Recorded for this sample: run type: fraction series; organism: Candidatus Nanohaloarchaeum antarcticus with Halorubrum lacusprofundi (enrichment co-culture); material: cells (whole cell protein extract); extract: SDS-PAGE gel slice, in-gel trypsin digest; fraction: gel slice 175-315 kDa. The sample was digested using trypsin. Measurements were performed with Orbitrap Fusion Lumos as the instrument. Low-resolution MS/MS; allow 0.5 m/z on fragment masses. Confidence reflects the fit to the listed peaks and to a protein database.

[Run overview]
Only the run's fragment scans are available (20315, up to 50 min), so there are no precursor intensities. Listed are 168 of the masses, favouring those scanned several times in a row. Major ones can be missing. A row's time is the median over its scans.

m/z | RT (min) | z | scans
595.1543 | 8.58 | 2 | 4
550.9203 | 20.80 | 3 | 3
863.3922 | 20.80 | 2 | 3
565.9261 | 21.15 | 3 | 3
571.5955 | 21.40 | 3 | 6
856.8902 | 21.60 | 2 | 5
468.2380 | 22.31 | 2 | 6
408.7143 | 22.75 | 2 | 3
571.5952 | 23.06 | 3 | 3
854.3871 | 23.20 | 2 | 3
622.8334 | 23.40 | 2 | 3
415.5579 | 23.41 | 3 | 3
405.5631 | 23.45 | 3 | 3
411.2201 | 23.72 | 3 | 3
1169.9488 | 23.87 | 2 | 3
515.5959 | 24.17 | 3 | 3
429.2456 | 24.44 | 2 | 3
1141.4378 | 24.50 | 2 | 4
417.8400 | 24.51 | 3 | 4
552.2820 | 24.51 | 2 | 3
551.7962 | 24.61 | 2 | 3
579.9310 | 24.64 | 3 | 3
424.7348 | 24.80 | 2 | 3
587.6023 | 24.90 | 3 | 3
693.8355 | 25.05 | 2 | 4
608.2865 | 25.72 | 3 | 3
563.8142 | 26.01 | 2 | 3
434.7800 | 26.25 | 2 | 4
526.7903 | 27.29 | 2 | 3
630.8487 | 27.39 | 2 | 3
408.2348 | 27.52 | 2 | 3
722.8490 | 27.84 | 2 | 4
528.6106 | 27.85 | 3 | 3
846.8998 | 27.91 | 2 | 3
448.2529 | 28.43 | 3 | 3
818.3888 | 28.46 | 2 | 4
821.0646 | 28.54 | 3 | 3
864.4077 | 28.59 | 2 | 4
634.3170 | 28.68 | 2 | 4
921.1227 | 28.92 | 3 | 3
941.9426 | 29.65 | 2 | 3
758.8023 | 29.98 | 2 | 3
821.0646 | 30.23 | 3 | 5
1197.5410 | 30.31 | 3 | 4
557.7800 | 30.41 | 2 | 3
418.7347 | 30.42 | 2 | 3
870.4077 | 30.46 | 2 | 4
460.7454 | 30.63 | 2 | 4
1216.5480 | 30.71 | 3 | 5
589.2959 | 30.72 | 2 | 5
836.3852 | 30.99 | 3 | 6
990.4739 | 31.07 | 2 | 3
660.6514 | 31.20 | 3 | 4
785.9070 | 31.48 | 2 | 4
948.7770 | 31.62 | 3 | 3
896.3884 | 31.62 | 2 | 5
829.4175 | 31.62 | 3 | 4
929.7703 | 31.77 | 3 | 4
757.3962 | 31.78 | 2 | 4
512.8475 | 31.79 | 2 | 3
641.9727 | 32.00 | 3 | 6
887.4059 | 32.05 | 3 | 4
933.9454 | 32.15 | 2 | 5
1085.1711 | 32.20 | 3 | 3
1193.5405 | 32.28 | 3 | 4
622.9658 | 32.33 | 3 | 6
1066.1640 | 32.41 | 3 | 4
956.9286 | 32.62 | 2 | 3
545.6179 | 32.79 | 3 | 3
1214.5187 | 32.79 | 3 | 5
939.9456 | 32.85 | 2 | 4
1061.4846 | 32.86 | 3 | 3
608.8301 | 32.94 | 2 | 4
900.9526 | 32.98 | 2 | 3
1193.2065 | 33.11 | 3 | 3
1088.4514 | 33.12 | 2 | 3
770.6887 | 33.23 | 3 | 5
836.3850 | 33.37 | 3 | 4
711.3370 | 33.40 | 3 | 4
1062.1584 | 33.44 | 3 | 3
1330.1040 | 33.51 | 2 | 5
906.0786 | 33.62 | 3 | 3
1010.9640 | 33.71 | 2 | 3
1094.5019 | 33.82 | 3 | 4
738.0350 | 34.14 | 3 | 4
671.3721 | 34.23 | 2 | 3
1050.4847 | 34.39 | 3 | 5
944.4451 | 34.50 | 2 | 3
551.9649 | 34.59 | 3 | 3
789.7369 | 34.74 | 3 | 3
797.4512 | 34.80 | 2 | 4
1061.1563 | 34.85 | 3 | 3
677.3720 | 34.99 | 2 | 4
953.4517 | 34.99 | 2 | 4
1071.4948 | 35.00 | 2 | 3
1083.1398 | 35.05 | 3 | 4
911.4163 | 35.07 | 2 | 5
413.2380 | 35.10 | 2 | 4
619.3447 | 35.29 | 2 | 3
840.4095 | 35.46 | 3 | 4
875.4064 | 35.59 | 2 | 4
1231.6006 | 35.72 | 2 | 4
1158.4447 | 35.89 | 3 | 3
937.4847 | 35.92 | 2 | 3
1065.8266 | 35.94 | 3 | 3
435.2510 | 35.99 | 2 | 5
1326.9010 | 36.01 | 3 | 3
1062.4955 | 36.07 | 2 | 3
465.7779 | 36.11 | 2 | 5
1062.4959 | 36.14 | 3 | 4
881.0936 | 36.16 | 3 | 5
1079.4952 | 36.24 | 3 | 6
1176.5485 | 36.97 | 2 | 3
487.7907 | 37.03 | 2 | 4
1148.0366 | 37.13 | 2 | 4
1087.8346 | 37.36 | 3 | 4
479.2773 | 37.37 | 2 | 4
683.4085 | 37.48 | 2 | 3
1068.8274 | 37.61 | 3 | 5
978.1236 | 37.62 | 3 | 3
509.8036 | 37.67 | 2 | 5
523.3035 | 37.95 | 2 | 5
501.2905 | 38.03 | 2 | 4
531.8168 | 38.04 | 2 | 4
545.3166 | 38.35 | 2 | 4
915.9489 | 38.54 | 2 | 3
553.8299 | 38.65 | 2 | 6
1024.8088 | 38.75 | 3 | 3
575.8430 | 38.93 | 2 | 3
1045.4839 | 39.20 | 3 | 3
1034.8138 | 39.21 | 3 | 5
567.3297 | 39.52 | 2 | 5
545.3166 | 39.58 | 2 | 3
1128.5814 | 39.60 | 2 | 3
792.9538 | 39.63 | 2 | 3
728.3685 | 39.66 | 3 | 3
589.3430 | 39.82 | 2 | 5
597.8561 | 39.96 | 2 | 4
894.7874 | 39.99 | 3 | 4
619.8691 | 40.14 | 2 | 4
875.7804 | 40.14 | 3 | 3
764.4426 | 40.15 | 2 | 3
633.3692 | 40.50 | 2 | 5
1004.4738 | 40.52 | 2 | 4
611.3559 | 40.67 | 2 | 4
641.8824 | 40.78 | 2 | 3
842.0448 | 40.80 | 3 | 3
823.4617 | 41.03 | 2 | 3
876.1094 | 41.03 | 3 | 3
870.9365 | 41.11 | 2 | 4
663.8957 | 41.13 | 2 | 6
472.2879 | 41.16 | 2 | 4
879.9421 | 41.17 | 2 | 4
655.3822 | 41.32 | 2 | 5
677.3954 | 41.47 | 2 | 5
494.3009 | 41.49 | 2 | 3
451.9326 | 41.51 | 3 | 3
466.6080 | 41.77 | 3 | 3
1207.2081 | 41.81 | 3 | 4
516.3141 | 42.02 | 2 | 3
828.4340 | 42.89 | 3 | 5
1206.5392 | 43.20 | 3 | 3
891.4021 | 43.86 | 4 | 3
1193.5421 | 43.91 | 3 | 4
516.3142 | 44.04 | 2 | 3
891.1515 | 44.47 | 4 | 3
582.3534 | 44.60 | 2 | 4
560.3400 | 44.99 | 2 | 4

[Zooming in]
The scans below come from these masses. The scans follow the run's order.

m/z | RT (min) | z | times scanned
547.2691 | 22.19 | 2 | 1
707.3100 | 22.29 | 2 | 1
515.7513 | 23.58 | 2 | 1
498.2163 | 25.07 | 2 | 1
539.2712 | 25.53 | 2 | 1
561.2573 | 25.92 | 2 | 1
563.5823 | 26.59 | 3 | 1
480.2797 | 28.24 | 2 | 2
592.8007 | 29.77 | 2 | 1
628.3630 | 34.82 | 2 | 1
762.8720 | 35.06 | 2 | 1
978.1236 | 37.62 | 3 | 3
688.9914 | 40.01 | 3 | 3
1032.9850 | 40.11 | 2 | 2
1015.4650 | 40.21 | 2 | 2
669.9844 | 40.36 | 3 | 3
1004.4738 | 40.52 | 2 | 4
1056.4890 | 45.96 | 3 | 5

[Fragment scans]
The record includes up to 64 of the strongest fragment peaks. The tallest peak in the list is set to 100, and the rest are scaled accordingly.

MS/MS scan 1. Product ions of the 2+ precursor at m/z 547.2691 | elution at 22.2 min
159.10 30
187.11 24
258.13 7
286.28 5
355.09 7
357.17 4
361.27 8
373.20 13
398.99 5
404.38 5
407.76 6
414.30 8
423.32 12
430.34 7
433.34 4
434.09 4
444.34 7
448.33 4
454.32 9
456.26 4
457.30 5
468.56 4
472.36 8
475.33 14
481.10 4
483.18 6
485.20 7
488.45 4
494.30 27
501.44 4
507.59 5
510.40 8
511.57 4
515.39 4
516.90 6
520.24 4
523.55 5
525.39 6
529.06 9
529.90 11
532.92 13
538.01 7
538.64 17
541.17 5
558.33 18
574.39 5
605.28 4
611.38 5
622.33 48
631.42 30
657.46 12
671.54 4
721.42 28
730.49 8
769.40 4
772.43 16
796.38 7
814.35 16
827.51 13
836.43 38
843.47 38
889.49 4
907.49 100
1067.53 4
Top candidate: SVADVQATM(ox)R (confidence 99%)
Ions assigned:
y3 +TM(ox)R 423.32
y4 +A 494.30
y5 +Q 622.33
y6 +V 721.42
y6^2 361.27
y7 +D 836.43
y8 +A 907.49
b2 +SV 187.11
b3 +A 258.13
b4 +D 373.20
b5 +V 472.36
b8 +QAT 772.43
y5-17 605.28
y8-18 889.49
a2 159.10
a5 444.34
b5-18 or y8^2 454.32
parent-18^2 538.64

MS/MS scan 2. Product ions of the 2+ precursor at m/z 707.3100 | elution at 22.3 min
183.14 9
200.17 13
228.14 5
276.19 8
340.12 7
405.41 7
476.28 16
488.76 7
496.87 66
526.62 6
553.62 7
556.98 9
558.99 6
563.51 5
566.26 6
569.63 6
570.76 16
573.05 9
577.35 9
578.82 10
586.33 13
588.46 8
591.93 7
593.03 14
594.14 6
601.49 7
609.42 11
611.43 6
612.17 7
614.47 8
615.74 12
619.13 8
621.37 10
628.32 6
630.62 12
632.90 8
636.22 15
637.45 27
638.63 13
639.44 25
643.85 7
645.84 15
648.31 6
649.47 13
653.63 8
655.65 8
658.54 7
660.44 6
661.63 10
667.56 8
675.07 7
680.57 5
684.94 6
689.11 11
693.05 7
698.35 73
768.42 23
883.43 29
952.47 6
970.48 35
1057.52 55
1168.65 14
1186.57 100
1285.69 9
Top candidate: QVESSDEYAETR (confidence 99%)
Ions assigned:
y2 +TR 276.19
y3 +E 405.41
y4 +A 476.28
y5 +Y 639.44
y6 +E 768.42
y7 +D 883.43
y8 +S 970.48
y9 +S 1057.52
y10 +E 1186.57
y11 +V 1285.69
b2 +QV 228.14
y5-18 621.37
y8-18 952.47
b3-17 340.12
b6-18 628.32
a2 200.17
parent-18^2 698.35

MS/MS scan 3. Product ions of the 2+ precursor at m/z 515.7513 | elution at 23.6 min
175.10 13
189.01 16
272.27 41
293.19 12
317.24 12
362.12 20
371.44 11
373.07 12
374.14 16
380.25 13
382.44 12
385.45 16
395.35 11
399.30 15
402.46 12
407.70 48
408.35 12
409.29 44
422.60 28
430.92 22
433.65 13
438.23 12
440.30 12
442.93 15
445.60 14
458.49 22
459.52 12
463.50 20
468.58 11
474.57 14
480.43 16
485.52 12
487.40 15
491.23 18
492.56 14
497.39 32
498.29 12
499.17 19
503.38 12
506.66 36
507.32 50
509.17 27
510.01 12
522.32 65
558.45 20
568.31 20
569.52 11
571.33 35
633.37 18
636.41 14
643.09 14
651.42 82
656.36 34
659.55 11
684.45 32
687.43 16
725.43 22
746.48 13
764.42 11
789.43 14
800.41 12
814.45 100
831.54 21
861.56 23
Top candidate: DTYELHPR (confidence 99%)
Ions assigned:
y1 +R 175.10
y2 +P 272.27
y3 +H 409.29
y4 +L 522.32
y5 +E 651.42
y6 +Y 814.45
y6^2 407.70
y7^2 +T 458.49
b3 +DTY 380.25
b4 +E 509.17
y5-18 633.37
b3-18 362.12
b4-18 491.23
parent-18^2 506.66
b4 M+1 510.01

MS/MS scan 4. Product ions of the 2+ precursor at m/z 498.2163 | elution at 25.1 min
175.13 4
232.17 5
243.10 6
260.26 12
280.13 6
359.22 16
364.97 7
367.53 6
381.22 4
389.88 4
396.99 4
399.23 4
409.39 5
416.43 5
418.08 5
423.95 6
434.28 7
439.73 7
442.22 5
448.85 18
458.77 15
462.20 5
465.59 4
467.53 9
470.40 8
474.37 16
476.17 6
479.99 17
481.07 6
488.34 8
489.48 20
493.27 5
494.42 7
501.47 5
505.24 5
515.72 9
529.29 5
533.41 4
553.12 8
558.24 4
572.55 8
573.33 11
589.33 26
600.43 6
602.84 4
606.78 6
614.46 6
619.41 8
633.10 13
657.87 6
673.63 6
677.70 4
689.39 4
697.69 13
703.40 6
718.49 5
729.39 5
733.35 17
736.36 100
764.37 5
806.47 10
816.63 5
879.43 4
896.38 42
Top candidate: VC(cam)FDDSPR (confidence 99%)
Ions assigned:
y1 +R 175.13
y3 +SP 359.22
y4 +D 474.37
y5 +D 589.33
y6 +F 736.36
y7 +C(cam) 896.38
y7^2 448.85
b2 +VC(cam) 260.26
y7-17 879.43
a2 232.17
parent-18^2 489.48

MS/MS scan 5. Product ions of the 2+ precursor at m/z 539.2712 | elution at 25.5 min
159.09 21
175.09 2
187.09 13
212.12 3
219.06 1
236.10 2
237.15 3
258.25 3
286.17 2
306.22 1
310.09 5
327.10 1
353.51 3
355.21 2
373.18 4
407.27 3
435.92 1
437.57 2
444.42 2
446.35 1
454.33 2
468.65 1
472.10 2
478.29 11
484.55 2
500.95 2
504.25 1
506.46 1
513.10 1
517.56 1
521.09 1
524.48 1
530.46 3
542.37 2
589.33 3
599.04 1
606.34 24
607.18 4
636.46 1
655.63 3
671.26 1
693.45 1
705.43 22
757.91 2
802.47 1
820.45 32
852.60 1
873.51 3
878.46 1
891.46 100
Relative to scan 1, the neutral mass is about 16.00 Da lighter. Shared peaks include scan 1's b2, b3 and b4. Moved by the same mass, divided by the ion's charge: that scan's y3 to 407.27, y4 to 478.29, y5 to 606.34, y6 to 705.43, y6^2 to 353.51.
Top candidate: SVADVQATMR (confidence 99%)
Ions assigned:
y3 +TMR 407.27
y4 +A 478.29
y5 +Q 606.34
y6 +V 705.43
y6^2 353.51
y7 +D 820.45
y8 +A 891.46
b2 +SV 187.09
b3 +A 258.25
b4 +D 373.18
y5-17 589.33
y8-18 873.51
b4-18 355.21
a2 159.09
parent-18^2 530.46
y5 M+1 607.18

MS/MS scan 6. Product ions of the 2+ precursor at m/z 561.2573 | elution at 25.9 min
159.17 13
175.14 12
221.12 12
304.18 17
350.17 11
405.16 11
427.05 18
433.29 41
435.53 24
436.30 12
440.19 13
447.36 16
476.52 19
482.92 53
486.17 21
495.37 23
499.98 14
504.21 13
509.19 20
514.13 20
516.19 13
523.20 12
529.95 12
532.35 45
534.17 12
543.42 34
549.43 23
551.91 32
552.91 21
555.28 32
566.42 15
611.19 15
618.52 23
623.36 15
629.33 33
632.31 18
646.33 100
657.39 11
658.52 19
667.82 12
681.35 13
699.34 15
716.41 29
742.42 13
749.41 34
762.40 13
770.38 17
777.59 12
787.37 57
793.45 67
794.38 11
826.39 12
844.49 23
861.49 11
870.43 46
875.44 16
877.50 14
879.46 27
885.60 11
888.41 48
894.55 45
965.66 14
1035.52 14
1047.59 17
Top candidate: none found

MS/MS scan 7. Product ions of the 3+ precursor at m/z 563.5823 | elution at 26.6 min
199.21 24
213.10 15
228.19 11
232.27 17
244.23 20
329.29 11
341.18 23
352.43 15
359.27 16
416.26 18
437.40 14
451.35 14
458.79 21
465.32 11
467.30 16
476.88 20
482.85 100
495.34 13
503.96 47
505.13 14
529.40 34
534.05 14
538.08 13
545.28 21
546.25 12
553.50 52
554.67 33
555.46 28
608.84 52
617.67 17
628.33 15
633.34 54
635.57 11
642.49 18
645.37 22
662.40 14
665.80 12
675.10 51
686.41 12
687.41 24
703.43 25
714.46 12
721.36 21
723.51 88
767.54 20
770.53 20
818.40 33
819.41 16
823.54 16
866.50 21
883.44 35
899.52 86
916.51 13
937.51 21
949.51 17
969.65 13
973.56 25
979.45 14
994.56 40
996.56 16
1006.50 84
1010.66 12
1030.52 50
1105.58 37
Top candidate: AGDPDQVGMDHDIYR (confidence 99%)
Ions assigned:
y3 +IYR 451.35
y5 +HD 703.43
y5^2 352.43
y6 +D 818.40
y7 +M 949.51
y8 +G 1006.50
y8^2 503.96
y9 +V 1105.58
y9^2 553.50
y10^2 +Q 617.67
y11^2 +D 675.10
y12^2 +P 723.51
y12^3 482.85
b3 +AGD 244.23
b4 +P 341.18
y5-17 686.41
y6 M+1 819.41

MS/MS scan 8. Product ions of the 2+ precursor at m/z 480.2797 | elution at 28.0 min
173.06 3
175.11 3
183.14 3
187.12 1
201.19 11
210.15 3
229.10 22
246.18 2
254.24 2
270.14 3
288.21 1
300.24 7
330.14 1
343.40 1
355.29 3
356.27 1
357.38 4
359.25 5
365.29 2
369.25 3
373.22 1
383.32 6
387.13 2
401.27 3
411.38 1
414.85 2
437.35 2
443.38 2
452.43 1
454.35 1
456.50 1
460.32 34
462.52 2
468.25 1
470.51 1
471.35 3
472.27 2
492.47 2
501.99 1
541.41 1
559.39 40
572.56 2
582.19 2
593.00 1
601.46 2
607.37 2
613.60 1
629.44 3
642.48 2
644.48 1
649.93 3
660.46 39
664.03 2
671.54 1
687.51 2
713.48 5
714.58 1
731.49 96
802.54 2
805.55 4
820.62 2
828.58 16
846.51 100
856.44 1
Top candidate: IDATVTLAR (confidence 99%)
Ions assigned:
y1 +R 175.11
y2 +A 246.18
y3 +L 359.25
y4 +T 460.32
y5 +V 559.39
y6 +T 660.46
y7 +A 731.49
y8 +D 846.51
b2 +ID 229.10
b3 +A 300.24
b4 +T 401.27
y7-18 713.48
y8-18 828.58
b4-18 383.32
a2 201.19
parent-18^2 471.35
y7-18 M+1 714.58

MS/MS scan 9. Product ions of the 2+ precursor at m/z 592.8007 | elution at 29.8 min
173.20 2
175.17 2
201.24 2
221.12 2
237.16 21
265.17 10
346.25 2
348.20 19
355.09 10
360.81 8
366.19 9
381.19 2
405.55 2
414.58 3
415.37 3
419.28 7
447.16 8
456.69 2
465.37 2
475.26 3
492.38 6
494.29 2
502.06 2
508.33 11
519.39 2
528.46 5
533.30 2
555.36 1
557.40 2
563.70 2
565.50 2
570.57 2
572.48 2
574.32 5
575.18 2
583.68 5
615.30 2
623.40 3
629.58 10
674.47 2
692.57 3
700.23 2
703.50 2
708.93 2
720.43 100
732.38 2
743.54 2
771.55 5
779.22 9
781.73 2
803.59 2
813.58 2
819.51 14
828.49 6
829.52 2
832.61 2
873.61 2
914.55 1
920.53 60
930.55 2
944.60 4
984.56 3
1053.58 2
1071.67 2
Top candidate: TYTVPDVYAR (confidence 99%)
Ions assigned:
y1 +R 175.17
y4 +VYA 508.33
y5 +D 623.40
y6 +P 720.43
y6^2 360.81
y7 +V 819.51
y8 +T 920.53
b2 +TY 265.17
b3 +T 366.19
b3-18 348.20
a2 237.16

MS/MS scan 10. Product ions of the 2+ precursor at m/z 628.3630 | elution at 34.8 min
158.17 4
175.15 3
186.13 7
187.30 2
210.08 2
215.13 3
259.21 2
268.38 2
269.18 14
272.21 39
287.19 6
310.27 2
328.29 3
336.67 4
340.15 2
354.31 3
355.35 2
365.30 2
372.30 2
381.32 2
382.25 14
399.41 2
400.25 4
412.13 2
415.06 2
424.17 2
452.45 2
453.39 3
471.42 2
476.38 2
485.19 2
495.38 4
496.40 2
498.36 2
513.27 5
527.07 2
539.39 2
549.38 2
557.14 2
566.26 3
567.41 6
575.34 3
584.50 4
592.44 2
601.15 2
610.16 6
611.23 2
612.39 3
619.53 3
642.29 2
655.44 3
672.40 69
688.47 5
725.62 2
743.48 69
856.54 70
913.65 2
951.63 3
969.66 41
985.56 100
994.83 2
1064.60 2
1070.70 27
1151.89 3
Top candidate: NATLLAPMVVAR (confidence 99%)
Ions assigned:
y1 +R 175.15
y5 575.34
y6 +P 672.40
y7 +A 743.48
y8 +L 856.54
y9 +L 969.66
y10 +T 1070.70
b2 +NA 186.13
b3 +T 287.19
b4 +L 400.25
b5 +L 513.27
b6 +A 584.50
y3-17 328.29
y6-17 655.44
y9-18 951.63
b3-18 269.18
b4-18 382.25
b5-18 495.38
b6-17 567.41
b11-17 1064.60
a3 259.21
parent-18^2 619.53

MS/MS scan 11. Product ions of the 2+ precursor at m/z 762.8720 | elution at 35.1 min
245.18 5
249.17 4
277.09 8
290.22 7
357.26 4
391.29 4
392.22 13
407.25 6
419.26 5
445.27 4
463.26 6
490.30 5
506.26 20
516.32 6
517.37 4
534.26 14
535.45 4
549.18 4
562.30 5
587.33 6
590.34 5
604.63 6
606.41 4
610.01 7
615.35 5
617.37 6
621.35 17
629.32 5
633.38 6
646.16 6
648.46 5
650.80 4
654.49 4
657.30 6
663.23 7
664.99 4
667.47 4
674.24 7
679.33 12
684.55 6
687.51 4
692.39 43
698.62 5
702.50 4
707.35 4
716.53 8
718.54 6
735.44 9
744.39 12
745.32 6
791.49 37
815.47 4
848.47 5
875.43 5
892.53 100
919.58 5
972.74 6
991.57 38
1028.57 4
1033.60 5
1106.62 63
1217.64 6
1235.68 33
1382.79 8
Top candidate: AAFEDVTVADVMTR (confidence 99%)
Ions assigned:
y3 +MTR 407.25
y5 +DV 621.35
y6 +A 692.39
y7 +V 791.49
y8 +T 892.53
y9 +V 991.57
y10 +D 1106.62
y11 +E 1235.68
y12 +F 1382.79
b3 +AAF 290.22
b4 +E 419.26
b5 +D 534.26
b6 +V 633.38
y8-17 875.43
y11-18 1217.64
b5-18 516.32
b6-18 615.35
b7-18 716.53
b8-18 815.47
a4 391.29
y4 or a5 506.26
b5 M+1 535.45

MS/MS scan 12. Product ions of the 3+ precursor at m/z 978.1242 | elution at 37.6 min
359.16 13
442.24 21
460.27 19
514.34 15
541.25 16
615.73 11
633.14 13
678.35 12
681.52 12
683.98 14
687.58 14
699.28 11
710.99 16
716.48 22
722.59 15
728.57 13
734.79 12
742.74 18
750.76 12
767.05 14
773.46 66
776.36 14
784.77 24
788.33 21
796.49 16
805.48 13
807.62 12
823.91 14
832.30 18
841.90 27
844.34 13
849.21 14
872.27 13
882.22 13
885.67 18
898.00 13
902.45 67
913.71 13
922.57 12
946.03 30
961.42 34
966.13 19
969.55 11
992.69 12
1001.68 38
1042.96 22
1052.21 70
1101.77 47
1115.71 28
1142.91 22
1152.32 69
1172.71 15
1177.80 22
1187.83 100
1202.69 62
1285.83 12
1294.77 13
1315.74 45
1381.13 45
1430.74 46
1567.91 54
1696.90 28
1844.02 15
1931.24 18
Top candidate: TAGDDVATVTASFEHDLSNVEGPAGTTNR (confidence 99%)
Ions assigned:
y7 716.48
y8 +G 773.46
y9 +E 902.45
y11 +NV 1115.71
y12 +S 1202.69
y13 +L 1315.74
y14 +D 1430.74
y15 +H 1567.91
y15^2 784.77
y16 +E 1696.90
y16^2 849.21
y17 +F 1844.02
y17^2 922.57
y17^3 615.73
y18^2 +S 966.13
y20^2 +TA 1052.21
y21^2 +V 1101.77
y21^3 734.79
y22^2 +T 1152.32
y23^2 +A 1187.83
y25^2 +DV 1294.77
y27^2 +GD 1381.13
b5 460.27
y17-18^2 913.71
y19-18^2 992.69
y25-18^2 1285.83
b5-18 442.24
b6-18 541.25
y10 or y19^2 1001.68

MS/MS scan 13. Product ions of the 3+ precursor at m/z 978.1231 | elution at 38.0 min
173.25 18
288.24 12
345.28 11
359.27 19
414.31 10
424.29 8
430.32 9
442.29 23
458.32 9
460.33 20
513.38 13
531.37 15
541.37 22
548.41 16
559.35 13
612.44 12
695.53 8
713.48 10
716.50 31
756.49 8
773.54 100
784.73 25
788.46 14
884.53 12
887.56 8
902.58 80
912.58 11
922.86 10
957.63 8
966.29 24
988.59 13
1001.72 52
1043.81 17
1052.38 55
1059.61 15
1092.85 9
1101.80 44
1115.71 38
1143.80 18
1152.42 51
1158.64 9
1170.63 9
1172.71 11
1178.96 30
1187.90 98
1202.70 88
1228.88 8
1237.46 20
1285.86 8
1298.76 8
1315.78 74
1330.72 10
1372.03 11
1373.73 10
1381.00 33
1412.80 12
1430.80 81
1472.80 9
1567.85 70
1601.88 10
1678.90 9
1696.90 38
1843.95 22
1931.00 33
The same precursor as scan 12 and at about the same time. The peaks in common include scan 12's y17, y17^2, y18^2, y20^2, y21^2, y22^2, y23^2 and y27^2.
Top candidate: TAGDDVATVTASFEHDLSNVEGPAGTTNR (confidence 99%)
Ions assigned:
y5 548.41
y7 +PA 716.50
y8 +G 773.54
y9 +E 902.58
y11 +NV 1115.71
y12 +S 1202.70
y13 +L 1315.78
y14 +D 1430.80
y15 +H 1567.85
y15^2 784.73
y16 +E 1696.90
y17 +F 1843.95
y17^2 922.86
y18 +S 1931.00
y18^2 966.29
y20^2 +TA 1052.38
y21^2 +V 1101.80
y22^2 +T 1152.42
y23^2 +A 1187.90
y24^2 +V 1237.46
y27^2 +GDD 1381.00
b2 +TA 173.25
b4 +GD 345.28
b5 +D 460.33
b6 +V 559.35
y8-17 756.49
y9-18 884.53
y13-17 1298.76
y14-18 1412.80
y16-18 1678.90
y21-18^2 1092.85
y25-18^2 1285.86
b5-18 442.29
b6-18 541.37
b7-18 612.44
b8-18 713.48
y5-17 or a6 531.37
y19^2 or y10 1001.72

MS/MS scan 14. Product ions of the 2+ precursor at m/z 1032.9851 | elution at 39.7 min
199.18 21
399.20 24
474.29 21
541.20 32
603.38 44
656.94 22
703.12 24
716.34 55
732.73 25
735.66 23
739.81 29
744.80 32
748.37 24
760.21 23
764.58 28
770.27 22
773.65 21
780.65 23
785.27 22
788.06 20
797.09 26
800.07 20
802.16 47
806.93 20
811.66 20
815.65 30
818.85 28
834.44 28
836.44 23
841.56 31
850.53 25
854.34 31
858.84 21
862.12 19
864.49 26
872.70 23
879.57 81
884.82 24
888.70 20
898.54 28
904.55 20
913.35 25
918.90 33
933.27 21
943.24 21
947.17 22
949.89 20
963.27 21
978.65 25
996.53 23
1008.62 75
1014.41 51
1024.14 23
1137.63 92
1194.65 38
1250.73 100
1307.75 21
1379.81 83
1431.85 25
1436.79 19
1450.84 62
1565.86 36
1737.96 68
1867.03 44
Top candidate: VVED(cam)DAELEEYIEEAVR (confidence 40%); VVEDD(cam)AELEEYIEEAVR (confidence 15%); VVE(cam)DDAELEEYIEEAVR (confidence 10%); VVEDDAE(cam)LEEYIEEAVR (confidence 5%)
Ions assigned (top candidate):
y4 474.29
y5 +E 603.38
y6 +I 716.34
y7 +Y 879.57
y8 +E 1008.62
y9 +E 1137.63
y10 +L 1250.73
y11 +E 1379.81
y12 +A 1450.84
y13 +D 1565.86
y14 +D(cam) 1737.96
y15 +E 1867.03
b2 +VV 199.18
b7 815.65
parent-18^2 1024.14

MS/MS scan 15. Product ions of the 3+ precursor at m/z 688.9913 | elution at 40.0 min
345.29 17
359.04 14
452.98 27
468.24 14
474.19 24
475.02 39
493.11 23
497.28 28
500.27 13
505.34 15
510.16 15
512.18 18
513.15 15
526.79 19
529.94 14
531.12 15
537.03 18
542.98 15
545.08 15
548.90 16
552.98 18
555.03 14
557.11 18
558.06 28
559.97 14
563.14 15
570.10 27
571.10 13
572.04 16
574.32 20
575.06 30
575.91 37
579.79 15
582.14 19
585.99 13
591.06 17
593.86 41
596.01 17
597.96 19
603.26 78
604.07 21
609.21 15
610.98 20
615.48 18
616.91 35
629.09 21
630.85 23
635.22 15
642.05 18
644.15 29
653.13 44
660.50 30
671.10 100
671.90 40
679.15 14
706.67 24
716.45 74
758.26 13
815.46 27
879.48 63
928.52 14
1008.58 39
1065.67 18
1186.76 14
Top candidate: (cam)-VVEDDAELEEYIEEAVR (confidence 30%); VVEDDAE(cam)LEEYIEEAVR (confidence 10%); VVED(cam)DAELEEYIEEAVR (confidence 10%); VVE(cam)DDAELEEYIEEAVR (confidence 10%)
Ions assigned (top candidate):
y3 +AVR 345.29
y4 +E 474.19
y5 +E 603.26
y6 +I 716.45
y7 +Y 879.48
y8 +E 1008.58
b4 500.27
b5 +D 615.48
b7 +AE 815.46
b8 +L 928.52
b10^2 +EE 593.86
y5 M+1 604.07

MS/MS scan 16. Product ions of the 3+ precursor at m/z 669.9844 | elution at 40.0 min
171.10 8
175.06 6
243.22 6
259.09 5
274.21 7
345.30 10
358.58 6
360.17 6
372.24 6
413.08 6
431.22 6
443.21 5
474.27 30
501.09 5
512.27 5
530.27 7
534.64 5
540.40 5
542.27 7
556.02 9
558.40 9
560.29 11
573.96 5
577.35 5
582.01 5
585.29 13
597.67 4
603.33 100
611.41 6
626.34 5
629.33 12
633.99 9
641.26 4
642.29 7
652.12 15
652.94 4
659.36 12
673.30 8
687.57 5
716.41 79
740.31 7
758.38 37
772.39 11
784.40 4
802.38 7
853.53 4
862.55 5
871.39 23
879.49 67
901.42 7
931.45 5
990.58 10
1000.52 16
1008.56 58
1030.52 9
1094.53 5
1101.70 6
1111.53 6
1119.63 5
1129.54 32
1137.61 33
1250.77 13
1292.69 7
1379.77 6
Top candidate: VVEDDAELEEYIEEAVR (confidence 99%)
Ions assigned:
y1 +R 175.06
y2 +V 274.21
y3 +A 345.30
y4 +E 474.27
y5 +E 603.33
y6 +I 716.41
y7 +Y 879.49
y8 +E 1008.56
y9 +E 1137.61
y10 +L 1250.77
y11 +E 1379.77
b4 443.21
b5 +D 558.40
b6 +A 629.33
b7 +E 758.38
b8 +L 871.39
b9 +E 1000.52
b10 +E 1129.54
b11 +Y 1292.69
y5-18 585.29
y7-17 862.55
y8-18 990.58
y9-18 1119.63
y9-18^2 560.29
b6-18 611.41
b7-18 740.31
b8-18 853.53
b10-18 1111.53
a2 171.10
a5 530.27

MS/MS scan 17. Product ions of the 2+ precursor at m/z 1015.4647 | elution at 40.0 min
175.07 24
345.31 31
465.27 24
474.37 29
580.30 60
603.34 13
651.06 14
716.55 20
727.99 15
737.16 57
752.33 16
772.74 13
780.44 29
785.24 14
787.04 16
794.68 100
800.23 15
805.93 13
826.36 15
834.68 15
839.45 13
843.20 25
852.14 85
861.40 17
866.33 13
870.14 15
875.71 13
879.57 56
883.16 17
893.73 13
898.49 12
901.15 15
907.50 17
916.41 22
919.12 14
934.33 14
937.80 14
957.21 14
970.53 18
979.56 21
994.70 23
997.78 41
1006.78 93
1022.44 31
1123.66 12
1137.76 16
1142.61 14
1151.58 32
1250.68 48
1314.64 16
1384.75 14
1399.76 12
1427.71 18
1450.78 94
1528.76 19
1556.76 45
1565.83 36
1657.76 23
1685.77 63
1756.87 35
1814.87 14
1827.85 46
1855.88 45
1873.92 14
Against scan 16, the neutral mass is about 21.98 Da heavier. Recurring here: that scan's y1, y3, y4, y5, y6, y7, y9 and y10. Shifted by that mass: that scan's b4 to 465.27, b5 to 580.30, b7 to 780.44, b9 to 1022.44, b10 to 1151.58.
Top candidate: VVEDDAELEEYIEEAVR and a sodium ion in place of a proton (+21.982 Da), position not fixed by the fragments (confidence 90%)
Ions assigned:
y1 +R 175.07
y3 +AV 345.31
y4 +E 474.37
y5 +E 603.34
y6 +I 716.55
y7 +Y 879.57
y9 +EE 1137.76
y10 +L 1250.68
y12 +AE 1450.78
y13 +D 1565.83
y14^2 +D(na) 852.14
y15^2 +E 916.41
b4 465.27
b5 +D 580.30
b7 +AE 780.44
b9 +LE 1022.44
b10 +E 1151.58
b11 +Y 1314.64
b12 +I 1427.71
b13 +E 1556.76
b14 +E 1685.77
b15 +A 1756.87
b16 +V 1855.88
y15-17 1814.87
y15-18^2 907.50
y16-18^2 957.21
a7 752.33
a13 1528.76
a14 1657.76
parent-18^2 1006.78

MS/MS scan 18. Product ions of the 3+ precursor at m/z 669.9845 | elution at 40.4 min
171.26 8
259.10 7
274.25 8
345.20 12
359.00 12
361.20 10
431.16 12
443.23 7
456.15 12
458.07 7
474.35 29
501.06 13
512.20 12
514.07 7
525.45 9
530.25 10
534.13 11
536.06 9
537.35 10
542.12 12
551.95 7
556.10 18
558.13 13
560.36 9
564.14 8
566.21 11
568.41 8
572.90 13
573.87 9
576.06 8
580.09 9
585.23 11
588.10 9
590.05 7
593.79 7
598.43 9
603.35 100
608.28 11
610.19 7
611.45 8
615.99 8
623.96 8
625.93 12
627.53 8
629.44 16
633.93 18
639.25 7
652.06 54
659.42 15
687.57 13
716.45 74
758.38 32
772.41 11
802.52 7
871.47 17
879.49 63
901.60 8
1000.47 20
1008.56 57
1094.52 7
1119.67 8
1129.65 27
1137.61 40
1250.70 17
Same precursor as scan 16 and at about the same time. Recurring here: scan 16's y3, y4, y5, y6, y7, y8, y9 and y10.
Top candidate: VVEDDAELEEYIEEAVR (confidence 99%)
Ions assigned:
y2 +VR 274.25
y3 +A 345.20
y4 +E 474.35
y5 +E 603.35
y6 +I 716.45
y6^2 359.00
y7 +Y 879.49
y8 +E 1008.56
y9 +E 1137.61
y10 +L 1250.70
y10^2 625.93
b4 443.23
b6 +DA 629.44
b7 +E 758.38
b8 +L 871.47
b9 +E 1000.47
b9^2 501.06
b10 +E 1129.65
y9-18 1119.67
y9-18^2 560.36
a2 171.26

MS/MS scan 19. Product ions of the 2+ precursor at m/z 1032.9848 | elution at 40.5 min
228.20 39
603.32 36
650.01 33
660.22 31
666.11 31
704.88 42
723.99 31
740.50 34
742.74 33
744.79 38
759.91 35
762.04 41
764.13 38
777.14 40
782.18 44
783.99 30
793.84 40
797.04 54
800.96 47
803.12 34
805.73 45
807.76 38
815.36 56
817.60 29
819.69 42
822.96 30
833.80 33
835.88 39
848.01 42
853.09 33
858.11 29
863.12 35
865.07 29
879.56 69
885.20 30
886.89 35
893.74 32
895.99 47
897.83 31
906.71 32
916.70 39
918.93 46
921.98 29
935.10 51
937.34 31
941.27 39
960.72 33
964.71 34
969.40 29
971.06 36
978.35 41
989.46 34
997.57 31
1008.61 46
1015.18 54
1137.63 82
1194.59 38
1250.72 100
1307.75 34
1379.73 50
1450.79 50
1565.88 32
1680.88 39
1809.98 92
Top candidate: VVE(cam)DDAELEEYIEEAVR (confidence 35%); VVED(cam)DAELEEYIEEAVR (confidence 20%); VVEDD(cam)AELEEYIEEAVR (confidence 5%); (cam)-VVEDDAELEEYIEEAVR (confidence 5%)
Ions assigned (top candidate):
y5 603.32
y7 +YI 879.56
y8 +E 1008.61
y9 +E 1137.63
y10 +L 1250.72
y11 +E 1379.73
y12 +A 1450.79
y13 +D 1565.88
y14 +D 1680.88
b7 815.36

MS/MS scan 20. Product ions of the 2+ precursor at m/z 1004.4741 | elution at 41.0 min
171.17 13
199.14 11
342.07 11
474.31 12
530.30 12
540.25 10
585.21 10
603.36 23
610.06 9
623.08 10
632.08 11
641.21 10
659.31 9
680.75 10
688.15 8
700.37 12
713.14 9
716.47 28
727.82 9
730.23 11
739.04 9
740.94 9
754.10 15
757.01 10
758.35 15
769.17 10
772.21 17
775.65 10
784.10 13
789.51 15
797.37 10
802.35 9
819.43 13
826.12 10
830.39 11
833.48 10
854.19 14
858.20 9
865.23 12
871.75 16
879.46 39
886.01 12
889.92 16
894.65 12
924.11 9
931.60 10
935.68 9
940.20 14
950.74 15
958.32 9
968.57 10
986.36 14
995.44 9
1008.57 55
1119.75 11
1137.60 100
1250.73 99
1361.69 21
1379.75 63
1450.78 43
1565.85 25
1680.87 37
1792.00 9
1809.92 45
Same neutral mass as scan 18, in a different charge state. Recurring here: scan 18's b7, y4, y5, y6, y7, y8, y9 and y10.
Top candidate: VVEDDAELEEYIEEAVR (confidence 99%)
Ions assigned:
y4 474.31
y5 +E 603.36
y6 +I 716.47
y7 +Y 879.46
y8 +E 1008.57
y9 +E 1137.60
y10 +L 1250.73
y11 +E 1379.75
y12 +A 1450.78
y13 +D 1565.85
y14 +D 1680.87
y15 +E 1809.92
b2 +VV 199.14
b7 758.35
y11-18 1361.69
b5-18 540.25
a2 171.17
a5 530.30
parent-18^2 995.44

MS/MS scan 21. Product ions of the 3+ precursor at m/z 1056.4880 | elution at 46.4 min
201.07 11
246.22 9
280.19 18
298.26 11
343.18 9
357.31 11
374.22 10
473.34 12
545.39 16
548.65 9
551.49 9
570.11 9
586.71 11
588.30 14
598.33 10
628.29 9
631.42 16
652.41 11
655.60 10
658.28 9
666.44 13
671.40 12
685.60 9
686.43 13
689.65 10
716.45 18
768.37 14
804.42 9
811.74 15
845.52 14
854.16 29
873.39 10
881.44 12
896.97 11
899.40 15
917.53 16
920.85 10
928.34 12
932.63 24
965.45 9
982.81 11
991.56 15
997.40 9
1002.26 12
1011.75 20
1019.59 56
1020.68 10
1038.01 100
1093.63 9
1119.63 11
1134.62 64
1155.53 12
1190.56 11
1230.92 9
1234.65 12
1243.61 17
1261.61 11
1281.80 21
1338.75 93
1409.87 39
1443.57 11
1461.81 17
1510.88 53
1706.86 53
Top candidate: no confident match

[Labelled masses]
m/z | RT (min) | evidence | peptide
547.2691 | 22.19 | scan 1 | SVADVQATM(ox)R
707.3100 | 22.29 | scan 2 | QVESSDEYAETR
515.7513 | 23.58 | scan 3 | DTYELHPR
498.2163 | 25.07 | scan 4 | VC(cam)FDDSPR
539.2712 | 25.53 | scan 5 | SVADVQATMR
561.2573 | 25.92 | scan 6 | unassigned
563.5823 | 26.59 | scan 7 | AGDPDQVGMDHDIYR
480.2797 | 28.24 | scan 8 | IDATVTLAR
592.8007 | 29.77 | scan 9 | TYTVPDVYAR
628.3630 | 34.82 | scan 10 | NATLLAPMVVAR
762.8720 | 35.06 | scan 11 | AAFEDVTVADVMTR
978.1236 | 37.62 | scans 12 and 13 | TAGDDVATVTASFEHDLSNVEGPAGTTNR
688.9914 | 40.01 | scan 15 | (cam)-VVEDDAELEEYIEEAVR (only a guess)
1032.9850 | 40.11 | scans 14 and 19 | VVED(cam)DAELEEYIEEAVR (only a guess)
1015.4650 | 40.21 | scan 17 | VVEDDAELEEYIEEAVR with a sodium ion in place of a proton (+21.982 Da) (unlocalised)
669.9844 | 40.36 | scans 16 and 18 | VVEDDAELEEYIEEAVR
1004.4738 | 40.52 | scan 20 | VVEDDAELEEYIEEAVR
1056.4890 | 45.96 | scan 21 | unassigned